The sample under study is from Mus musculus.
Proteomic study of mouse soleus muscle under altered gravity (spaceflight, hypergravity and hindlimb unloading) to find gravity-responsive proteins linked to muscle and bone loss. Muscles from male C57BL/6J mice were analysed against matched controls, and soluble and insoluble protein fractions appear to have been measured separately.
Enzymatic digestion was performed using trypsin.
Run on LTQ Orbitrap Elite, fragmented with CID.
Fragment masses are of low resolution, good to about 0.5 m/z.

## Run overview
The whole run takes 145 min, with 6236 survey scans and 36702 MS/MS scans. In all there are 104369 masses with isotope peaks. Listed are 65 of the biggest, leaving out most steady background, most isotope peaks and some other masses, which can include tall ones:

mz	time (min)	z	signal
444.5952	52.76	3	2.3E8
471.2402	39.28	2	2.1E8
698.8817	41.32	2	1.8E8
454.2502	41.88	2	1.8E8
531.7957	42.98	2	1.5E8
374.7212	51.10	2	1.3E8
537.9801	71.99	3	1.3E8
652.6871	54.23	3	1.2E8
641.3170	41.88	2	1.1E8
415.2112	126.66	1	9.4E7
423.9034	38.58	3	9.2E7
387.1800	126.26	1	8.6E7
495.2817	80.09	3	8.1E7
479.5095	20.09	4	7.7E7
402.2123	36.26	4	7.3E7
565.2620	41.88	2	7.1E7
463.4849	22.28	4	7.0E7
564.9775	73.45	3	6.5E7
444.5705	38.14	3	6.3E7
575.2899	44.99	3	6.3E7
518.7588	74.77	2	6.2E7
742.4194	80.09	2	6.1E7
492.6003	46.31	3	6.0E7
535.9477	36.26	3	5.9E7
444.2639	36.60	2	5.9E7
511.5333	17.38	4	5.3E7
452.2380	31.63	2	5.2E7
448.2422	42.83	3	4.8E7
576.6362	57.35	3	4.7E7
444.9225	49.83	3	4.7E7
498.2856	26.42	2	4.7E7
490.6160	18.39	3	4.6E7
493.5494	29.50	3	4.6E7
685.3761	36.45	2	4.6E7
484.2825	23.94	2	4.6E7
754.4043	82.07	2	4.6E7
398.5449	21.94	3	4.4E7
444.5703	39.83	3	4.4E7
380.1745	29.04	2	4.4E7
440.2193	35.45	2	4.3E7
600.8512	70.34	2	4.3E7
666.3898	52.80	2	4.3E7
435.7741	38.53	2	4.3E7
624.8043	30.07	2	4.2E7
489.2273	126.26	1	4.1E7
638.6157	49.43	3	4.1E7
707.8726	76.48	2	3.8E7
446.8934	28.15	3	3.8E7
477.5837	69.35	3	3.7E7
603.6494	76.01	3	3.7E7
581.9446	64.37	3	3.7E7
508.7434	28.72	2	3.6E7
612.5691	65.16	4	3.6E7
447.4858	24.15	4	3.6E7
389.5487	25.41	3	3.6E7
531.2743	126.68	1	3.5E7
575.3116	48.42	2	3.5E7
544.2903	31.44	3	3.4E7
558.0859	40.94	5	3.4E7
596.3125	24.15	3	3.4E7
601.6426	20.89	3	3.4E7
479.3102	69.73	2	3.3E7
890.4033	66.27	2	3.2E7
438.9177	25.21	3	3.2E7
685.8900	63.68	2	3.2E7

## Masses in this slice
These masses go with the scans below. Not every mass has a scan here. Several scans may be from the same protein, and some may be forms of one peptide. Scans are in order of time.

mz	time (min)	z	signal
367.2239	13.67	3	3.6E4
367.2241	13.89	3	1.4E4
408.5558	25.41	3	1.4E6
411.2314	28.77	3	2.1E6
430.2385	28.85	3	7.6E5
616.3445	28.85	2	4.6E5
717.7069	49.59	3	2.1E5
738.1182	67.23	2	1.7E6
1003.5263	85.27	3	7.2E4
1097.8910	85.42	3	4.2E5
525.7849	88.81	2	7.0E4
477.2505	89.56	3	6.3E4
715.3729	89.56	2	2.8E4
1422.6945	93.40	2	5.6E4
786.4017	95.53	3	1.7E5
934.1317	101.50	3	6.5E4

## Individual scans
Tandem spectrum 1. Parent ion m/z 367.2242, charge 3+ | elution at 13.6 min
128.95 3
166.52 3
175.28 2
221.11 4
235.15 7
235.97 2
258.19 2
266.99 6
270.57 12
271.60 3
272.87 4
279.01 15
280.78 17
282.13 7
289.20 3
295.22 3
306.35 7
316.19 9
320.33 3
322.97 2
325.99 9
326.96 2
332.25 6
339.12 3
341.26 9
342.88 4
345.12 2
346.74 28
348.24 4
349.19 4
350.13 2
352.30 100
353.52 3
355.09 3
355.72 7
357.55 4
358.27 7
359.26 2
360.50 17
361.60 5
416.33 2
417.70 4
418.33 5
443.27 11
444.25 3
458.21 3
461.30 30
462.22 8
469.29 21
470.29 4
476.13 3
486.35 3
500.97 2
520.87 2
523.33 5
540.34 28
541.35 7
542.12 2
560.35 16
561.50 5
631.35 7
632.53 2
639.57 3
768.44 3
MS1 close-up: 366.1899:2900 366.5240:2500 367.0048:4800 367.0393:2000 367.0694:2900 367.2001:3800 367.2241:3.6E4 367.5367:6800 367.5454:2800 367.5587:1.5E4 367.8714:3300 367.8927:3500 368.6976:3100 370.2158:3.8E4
Identified fragments: 332.25 (y2) | 461.30 (y3) | 560.35 (y4) | 280.78 (y4++) | 631.35 (y5) | 316.19 (y5++) | 341.26 (b3) | 469.29 (b4) | 235.15 (b4++) | 540.34 (b5) | 270.57 (b5++) | 768.44 (b7) | 443.27 (y3-H2O) | 462.22 (y3 iso1) | 470.29 (b4 iso1) | 541.35 (b5 iso1) | 561.50 (y4 iso1) | 632.53 (y5 iso1)
Shortlist:
* RIAQAVEK(+57.02)K (prob. 0.70)
Protein: Beta-enolase (Eno3, P21550), if the peptide is right

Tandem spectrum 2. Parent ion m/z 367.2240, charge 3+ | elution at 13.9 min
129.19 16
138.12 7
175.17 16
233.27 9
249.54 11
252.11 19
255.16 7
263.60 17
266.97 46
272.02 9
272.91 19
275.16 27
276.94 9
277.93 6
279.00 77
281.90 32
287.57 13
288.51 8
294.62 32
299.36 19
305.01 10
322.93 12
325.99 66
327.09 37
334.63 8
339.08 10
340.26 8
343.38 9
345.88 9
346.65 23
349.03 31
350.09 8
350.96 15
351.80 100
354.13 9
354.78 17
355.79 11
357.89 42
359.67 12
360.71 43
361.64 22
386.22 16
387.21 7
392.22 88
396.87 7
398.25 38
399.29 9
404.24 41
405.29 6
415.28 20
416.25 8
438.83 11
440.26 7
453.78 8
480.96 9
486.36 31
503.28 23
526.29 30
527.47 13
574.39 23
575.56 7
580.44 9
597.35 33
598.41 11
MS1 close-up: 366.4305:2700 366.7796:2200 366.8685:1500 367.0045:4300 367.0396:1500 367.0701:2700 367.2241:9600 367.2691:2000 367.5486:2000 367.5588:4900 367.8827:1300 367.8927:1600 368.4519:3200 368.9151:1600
Identified fragments: 275.16 (y2) | 138.12 (y2++) | 404.24 (y3) | 503.28 (y4) | 252.11 (y4++) | 574.39 (y5) | 287.57 (y5++) | 351.80 (y6++) | 398.25 (b3) | 526.29 (b4) | 263.60 (b4++) | 597.35 (b5) | 299.36 (b5++) | 349.03 (b6++) | 386.22 (y3-H2O) | 399.29 (b3 iso1) | 405.29 (y3 iso1) | 527.47 (b4 iso1) | 575.56 (y5 iso1) | 598.41 (b5 iso1)
Shortlist:
* (+57.02)-RIAQAVEKK (prob. 0.55)
Protein: Beta-enolase (Eno3, P21550), if the peptide is right

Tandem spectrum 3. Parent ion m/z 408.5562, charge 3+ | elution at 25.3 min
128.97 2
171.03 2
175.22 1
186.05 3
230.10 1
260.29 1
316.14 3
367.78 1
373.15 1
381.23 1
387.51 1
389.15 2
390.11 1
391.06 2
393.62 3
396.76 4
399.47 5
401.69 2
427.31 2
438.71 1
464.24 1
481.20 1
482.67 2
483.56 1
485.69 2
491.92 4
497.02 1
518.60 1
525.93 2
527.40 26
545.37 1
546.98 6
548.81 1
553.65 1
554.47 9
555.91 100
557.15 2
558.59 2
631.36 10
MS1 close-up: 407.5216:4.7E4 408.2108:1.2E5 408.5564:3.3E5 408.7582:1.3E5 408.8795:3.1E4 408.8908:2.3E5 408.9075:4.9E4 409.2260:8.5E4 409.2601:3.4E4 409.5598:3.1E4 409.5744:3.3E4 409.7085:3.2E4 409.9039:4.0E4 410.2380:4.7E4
Identified fragments: 427.31 (y6++) | 491.92 (y7++) | 527.40 (y8++) | 555.91 (y9++) | 546.98 (y9-H2O++)
Shortlist:
* IGAEVYH(+57.02)HLK (prob. 0.45)
* IGAEVYHH(+57.02)LK (prob. 0.25)
These differ only in where the modification sits.
Protein: Beta-enolase (Eno3, P21550), if the peptide is right

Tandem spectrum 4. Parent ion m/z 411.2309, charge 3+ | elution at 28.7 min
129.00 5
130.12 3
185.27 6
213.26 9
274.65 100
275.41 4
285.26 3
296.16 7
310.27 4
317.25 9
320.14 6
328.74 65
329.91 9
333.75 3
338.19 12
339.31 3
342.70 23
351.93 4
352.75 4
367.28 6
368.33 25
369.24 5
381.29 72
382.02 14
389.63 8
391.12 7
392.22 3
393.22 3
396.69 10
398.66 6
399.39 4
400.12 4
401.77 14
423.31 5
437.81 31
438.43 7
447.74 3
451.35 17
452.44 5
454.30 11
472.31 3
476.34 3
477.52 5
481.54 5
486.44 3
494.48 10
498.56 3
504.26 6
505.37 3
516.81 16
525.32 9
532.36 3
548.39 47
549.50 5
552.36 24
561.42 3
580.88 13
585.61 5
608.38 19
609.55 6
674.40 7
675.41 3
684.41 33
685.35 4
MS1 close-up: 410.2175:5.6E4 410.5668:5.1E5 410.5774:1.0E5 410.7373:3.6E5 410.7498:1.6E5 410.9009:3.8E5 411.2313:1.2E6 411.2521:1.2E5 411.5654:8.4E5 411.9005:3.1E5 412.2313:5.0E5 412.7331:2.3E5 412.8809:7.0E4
Identified fragments: 338.19 (y2) | 451.35 (y3) | 548.39 (y4) | 274.65 (y4++) | 352.75 (y6++) | 516.81 (y9++) | 552.36 (y10++) | 580.88 (y11++) | 129.00 (b2) | 400.12 (b5) | 684.41 (b8) | 342.70 (b8++) | 452.44 (y3 iso1) | 549.50 (y4 iso1) | 685.35 (b8 iso1)
Shortlist:
* AGAAEKGVPLYR (prob. 0.99)
Protein: Beta-enolase (Eno3, P21550)

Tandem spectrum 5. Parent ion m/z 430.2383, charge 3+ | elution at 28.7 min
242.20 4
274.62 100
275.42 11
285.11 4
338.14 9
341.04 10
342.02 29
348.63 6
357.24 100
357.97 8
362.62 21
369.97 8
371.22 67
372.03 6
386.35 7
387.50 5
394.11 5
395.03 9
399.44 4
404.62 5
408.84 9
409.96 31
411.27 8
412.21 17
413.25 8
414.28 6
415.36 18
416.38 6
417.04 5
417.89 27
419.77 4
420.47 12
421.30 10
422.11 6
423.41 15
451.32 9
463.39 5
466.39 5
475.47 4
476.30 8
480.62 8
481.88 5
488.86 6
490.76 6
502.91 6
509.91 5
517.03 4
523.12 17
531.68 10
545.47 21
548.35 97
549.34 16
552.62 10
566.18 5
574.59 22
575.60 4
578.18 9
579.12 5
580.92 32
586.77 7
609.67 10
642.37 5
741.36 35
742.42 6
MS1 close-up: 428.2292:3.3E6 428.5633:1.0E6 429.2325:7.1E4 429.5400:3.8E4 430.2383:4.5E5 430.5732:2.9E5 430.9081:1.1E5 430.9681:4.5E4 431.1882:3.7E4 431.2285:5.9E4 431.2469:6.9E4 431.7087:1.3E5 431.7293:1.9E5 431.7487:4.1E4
Identified fragments: 338.14 (y2) | 451.32 (y3) | 548.35 (y4) | 274.62 (y4++) | 509.91 (y8++) | 545.47 (y9++) | 580.92 (y10++) | 609.67 (y11++) | 642.37 (b7) | 741.36 (b8) | 371.22 (b8++) | 549.34 (y4 iso1) | 742.42 (b8 iso1)
Shortlist:
* AGAAEK(+57.02)GVPLYR (prob. 0.35)
* AGAAE(+57.02)KGVPLYR (prob. 0.35)
These differ only in where the modification sits.
Protein: Beta-enolase (Eno3, P21550), if the peptide is right

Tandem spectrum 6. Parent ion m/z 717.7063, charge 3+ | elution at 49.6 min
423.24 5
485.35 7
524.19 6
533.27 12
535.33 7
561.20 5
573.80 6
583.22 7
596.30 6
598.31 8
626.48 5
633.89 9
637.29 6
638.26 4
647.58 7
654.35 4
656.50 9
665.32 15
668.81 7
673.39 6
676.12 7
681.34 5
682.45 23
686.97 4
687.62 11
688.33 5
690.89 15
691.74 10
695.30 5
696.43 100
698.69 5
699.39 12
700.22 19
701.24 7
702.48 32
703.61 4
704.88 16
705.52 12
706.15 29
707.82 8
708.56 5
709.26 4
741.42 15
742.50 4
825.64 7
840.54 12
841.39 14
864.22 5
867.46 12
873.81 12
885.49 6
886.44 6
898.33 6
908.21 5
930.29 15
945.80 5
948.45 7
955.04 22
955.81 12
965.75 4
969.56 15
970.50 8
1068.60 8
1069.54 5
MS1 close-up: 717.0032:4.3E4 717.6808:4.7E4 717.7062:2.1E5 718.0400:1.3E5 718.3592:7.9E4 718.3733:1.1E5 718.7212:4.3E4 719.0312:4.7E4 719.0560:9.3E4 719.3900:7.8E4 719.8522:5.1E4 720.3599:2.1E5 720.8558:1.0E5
Identified fragments: 626.48 (y5) | 741.42 (y6) | 840.54 (y7) | 969.56 (y8) | 1068.60 (y9) | 633.89 (y11++) | 690.89 (y12++) | 841.39 (y15++) | 955.04 (y17++) | 885.49 (b8) | 656.50 (b12++) | 706.15 (b13++) | 696.43 (b6-H2O) | 867.46 (b8-H2O) | 533.27 (b10-H2O++) | 742.50 (y6 iso1) | 970.50 (y8 iso1) | 1069.54 (y9 iso1)
Shortlist:
* EILDSRGNPTVEVDLH(+57.02)TAK (prob. 0.60)
* EILDSRGNPTVEVD(+57.02)LHTAK (prob. 0.05)
* EILDSRGNPTVEVDLHTAK(+57.02) (prob. 0.05)
These differ only in where the modification sits.
Protein: Beta-enolase (Eno3, P21550), if the peptide is right

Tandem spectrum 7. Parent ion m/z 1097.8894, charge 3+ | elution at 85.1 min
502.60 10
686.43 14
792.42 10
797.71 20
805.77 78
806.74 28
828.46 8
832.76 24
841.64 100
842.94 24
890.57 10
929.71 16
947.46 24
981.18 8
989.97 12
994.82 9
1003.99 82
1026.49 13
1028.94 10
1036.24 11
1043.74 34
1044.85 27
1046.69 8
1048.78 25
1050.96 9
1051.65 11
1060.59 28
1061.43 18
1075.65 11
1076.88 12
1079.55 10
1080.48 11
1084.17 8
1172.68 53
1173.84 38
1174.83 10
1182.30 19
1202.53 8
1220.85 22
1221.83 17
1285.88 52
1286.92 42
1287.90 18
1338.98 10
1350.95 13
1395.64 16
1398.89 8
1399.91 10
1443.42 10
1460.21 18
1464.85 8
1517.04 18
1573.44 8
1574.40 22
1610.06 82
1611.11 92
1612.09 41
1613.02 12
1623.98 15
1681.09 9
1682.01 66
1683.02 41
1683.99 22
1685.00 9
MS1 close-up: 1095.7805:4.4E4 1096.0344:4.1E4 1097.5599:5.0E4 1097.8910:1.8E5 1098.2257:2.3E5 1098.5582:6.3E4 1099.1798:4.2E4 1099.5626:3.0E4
Identified fragments: 502.60 (y4) | 686.43 (y6) | 929.71 (y8) | 1043.74 (y9) | 1172.68 (y10) | 1285.88 (y11) | 1398.89 (y12) | 1610.06 (y14) | 805.77 (y14++) | 1681.09 (y15) | 1036.24 (y19++) | 1611.11 (y30++) | 1350.95 (b13) | 1464.85 (b15) | 890.57 (b18++) | 947.46 (b19++) | 1003.99 (b20++) | 1060.59 (b21++) | 1182.30 (b23++) | 1460.21 (b28++) | 1517.04 (b29++) | 1573.44 (b30++) | 1051.65 (b21-H2O++) | 797.71 (b16-H2O++ or y7-H2O) | 1044.85 (y9 iso1) | 1173.84 (y10 iso1) | 1286.92 (y11 iso1)
Shortlist:
* AKYGKDATN(+0.98)VGDEGGFAPNILENNEALELLK (prob. 0.65)
Protein: Beta-enolase (Eno3, P21550), if the peptide is right

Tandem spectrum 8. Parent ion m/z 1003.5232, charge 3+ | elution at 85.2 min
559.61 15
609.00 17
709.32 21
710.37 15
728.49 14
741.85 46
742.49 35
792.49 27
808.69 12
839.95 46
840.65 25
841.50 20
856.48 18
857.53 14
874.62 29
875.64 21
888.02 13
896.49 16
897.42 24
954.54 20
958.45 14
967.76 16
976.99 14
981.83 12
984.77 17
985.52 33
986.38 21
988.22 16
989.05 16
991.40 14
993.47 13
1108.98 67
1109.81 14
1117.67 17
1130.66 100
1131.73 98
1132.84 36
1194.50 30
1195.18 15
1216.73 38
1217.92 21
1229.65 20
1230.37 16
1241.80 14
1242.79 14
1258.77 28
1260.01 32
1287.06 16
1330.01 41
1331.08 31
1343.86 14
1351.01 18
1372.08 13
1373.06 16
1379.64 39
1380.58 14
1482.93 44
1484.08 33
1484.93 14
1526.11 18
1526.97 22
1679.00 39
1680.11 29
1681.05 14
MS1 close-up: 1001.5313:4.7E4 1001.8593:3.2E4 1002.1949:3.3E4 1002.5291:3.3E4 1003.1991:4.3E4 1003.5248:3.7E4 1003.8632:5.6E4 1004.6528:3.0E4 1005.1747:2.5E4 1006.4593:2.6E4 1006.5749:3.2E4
Identified fragments: 841.50 (y9) | 954.54 (y10) | 1482.93 (y15) | 741.85 (y15++) | 1679.00 (y17) | 839.95 (y17++) | 1108.98 (y22++) | 1194.50 (y24++) | 1229.65 (y25++) | 1343.86 (y27++) | 1379.64 (y28++) | 792.49 (b8) | 1117.67 (b11) | 559.61 (b11++) | 1216.73 (b12) | 609.00 (b12++) | 1241.80 (b25++) | 896.49 (y18++ or y27+++) | 1217.92 (b12 iso1) | 1484.08 (y15 iso1) | 1680.11 (y17 iso1)
Shortlist:
* HIADLAGNPDLVLPVPAFNVINGGSHAGNK isolated at M+1 (prob. 0.30)
* HIADLAGN(+0.98)PDLVLPVPAFNVINGGSHAGNK (prob. 0.10)
* HIADLAGNPDLVLPVPAFN(+0.98)VINGGSHAGNK (prob. 0.10)
Protein: Beta-enolase (Eno3, P21550), if the peptide is right

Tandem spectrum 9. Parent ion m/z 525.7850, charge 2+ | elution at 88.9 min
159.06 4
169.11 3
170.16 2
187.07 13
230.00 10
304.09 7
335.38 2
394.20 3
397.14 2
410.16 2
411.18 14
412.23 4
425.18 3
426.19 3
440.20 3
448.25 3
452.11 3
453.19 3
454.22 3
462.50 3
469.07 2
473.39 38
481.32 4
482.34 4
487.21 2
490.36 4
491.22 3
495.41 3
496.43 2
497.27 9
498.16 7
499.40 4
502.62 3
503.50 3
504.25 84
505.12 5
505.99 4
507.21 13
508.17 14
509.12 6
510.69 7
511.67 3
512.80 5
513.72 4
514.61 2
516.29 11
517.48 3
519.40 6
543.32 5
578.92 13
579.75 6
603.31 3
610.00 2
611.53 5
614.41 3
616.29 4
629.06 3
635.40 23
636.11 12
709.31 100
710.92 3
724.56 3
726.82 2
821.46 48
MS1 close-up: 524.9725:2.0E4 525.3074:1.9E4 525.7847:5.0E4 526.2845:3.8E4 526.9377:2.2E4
Identified fragments: 448.25 (y4) | 821.46 (y7) | 411.18 (y7++) | 230.00 (b1) | 440.20 (b3) | 603.31 (b4) | 159.06 (W immonium)
Shortlist:
* (+43.01)-WPLYLSTK (prob. 0.40)
Protein: Isocitrate dehydrogenase [NADP], mitochondrial (Idh2, P54071) (or a close relative), if the peptide is right

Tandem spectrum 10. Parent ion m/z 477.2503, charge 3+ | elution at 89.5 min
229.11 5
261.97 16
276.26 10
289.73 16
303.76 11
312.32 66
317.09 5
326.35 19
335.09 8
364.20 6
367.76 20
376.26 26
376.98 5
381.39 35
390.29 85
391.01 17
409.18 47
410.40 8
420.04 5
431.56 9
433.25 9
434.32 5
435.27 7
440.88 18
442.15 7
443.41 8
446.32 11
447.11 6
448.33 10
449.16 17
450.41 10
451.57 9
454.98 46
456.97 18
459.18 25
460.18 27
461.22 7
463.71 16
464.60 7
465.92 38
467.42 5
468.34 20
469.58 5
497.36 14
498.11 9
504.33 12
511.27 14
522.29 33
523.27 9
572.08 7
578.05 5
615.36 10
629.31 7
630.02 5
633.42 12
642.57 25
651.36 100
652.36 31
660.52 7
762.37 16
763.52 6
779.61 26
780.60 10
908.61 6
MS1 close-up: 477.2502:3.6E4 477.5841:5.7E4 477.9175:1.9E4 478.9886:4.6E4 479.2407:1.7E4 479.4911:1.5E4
Identified fragments: 409.18 (y3) | 522.29 (y4) | 463.71 (y7++) | 578.05 (y9++) | 276.26 (b2) | 504.33 (b4) | 454.98 (b7++) | 642.57 (b10++) | 261.97 (y2 or y4++) | 326.35 (y5++ or b5++) | 381.39 (b6-H2O++ or y6-H2O++) | 390.29 (y6++ or b6++) | 511.27 (b8++ or y8-H2O++) | 651.36 (y5 or b5) | 523.27 (y4 iso1)
Shortlist:
* FKDIFQEIFDK (prob. 0.99)
Protein: Isocitrate dehydrogenase [NADP], mitochondrial (Idh2, P54071)

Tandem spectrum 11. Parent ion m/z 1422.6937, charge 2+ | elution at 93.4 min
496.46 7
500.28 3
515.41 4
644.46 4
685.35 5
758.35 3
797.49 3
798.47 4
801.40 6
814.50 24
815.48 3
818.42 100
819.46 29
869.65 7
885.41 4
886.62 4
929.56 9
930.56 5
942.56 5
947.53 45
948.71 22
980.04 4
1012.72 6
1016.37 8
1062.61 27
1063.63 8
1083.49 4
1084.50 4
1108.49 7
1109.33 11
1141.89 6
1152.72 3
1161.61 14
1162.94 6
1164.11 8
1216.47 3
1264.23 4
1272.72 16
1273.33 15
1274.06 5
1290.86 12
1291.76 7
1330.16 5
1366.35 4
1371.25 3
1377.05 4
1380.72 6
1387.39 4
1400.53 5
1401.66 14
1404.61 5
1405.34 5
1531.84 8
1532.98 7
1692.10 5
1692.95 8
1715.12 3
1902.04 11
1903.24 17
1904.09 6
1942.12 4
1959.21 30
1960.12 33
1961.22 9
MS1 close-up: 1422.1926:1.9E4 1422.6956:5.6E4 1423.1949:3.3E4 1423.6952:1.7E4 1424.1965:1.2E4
Identified fragments: 496.46 (y4) | 818.42 (y7) | 947.53 (y8) | 1062.61 (y9) | 1161.61 (y10) | 1290.86 (y11) | 1531.84 (y13) | 1902.04 (y16) | 1959.21 (y17) | 980.04 (y17++) | 1330.16 (y23++) | 886.62 (b8) | 801.40 (y7-NH3) | 929.56 (y8-H2O) | 1401.66 (y12-NH3) | 1942.12 (y17-NH3) | 797.49 (b7-H2O) | 798.47 (b7-NH3) | 1012.72 (a10) | 1272.72 (y11-H2O or y22++) | 819.46 (y7 iso1) | 948.71 (y8 iso1) | 1063.63 (y9 iso1) | 1291.76 (y11 iso1) | 1532.98 (y13 iso1) | 1960.12 (y17 iso1)
Shortlist:
* (+43.01)-AADISQWAGPLC(+57.02)LQEVDEPPQHALR (prob. 0.55)
Protein: Phosphatidylethanolamine-binding protein 1 (Pebp1, P70296), if the peptide is right

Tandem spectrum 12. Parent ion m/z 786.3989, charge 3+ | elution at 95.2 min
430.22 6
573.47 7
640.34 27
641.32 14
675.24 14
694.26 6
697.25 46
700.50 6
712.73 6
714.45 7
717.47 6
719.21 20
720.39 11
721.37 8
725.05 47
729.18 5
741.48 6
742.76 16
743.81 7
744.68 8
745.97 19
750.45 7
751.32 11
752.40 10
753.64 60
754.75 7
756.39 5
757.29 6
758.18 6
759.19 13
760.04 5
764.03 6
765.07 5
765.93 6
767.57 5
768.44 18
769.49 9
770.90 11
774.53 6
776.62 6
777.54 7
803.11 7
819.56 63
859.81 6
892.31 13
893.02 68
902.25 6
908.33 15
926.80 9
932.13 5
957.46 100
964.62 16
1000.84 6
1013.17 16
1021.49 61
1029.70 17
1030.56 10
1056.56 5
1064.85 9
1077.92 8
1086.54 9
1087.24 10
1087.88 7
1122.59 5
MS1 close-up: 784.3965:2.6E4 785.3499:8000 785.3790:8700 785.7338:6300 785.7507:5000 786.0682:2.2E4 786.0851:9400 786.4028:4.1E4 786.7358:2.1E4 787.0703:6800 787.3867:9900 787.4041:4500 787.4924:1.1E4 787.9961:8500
Identified fragments: no ion series assigned
Shortlist: none found

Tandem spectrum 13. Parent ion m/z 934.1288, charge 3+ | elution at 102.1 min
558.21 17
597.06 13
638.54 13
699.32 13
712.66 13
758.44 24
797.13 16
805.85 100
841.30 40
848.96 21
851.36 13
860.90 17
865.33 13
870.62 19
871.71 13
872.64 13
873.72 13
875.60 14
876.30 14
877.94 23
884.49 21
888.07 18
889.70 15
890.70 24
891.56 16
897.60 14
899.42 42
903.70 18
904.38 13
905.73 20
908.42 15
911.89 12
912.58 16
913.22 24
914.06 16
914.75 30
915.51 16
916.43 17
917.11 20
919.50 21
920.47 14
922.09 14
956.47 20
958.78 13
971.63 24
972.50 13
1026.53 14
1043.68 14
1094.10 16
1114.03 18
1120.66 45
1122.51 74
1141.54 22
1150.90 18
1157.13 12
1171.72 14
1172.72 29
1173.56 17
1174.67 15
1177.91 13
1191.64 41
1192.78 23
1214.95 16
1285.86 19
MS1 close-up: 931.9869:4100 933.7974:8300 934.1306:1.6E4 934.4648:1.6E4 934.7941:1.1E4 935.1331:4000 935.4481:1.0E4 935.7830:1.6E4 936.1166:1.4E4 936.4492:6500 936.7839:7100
Identified fragments: 1043.68 (y9) | 1172.72 (y10) | 1285.86 (y11) | 805.85 (y14++) | 841.30 (y15++) | 914.75 (y16++) | 971.63 (y18++) | 1122.51 (y21++) | 1171.72 (y22++) | 916.43 (b9) | 1120.66 (b11) | 1191.64 (b12) | 758.44 (b15++) | 1214.95 (b23++) | 899.42 (b9-NH3) | 956.47 (b10-NH3) | 1192.78 (b12 iso1)
Shortlist:
* (+57.02)-DATNVGDEGGFAPNILENNEALELLK (prob. 0.30)
* D(+57.02)ATNVGDEGGFAPNILENNEALELLK (prob. 0.05)
These differ only in where the modification sits.
Protein: Beta-enolase (Eno3, P21550), if the peptide is right

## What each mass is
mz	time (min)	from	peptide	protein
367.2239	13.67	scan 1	RIAQAVEK(+57.02)K (uncertain)	Eno3, if the peptide is right
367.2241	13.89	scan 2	(+57.02)-RIAQAVEKK (uncertain)	Eno3, if the peptide is right
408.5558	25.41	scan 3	IGAEVYH(+57.02)HLK (only a guess)	Eno3, if the peptide is right
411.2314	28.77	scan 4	AGAAEKGVPLYR	Eno3
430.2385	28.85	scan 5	AGAAEK(+57.02)GVPLYR (only a guess)	Eno3, if the peptide is right
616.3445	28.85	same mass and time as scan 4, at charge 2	AGAAEKGVPLYR	Eno3
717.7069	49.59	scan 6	EILDSRGNPTVEVDLH(+57.02)TAK (uncertain)	Eno3, if the peptide is right
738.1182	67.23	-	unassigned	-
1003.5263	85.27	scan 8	HIADLAGNPDLVLPVPAFNVINGGSHAGNK isolated at M+1 (only a guess)	Eno3, if the peptide is right
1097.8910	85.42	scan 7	AKYGKDATN(+0.98)VGDEGGFAPNILENNEALELLK (uncertain)	Eno3, if the peptide is right
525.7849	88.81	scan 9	(+43.01)-WPLYLSTK (only a guess)	Idh2 (or a close relative), if the peptide is right
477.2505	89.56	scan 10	FKDIFQEIFDK	Idh2
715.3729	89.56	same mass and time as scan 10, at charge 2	FKDIFQEIFDK	Idh2
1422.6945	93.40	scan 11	(+43.01)-AADISQWAGPLC(+57.02)LQEVDEPPQHALR (uncertain)	Pebp1, if the peptide is right
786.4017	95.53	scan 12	unassigned	-
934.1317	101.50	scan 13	(+57.02)-DATNVGDEGGFAPNILENNEALELLK (only a guess)	Eno3, if the peptide is right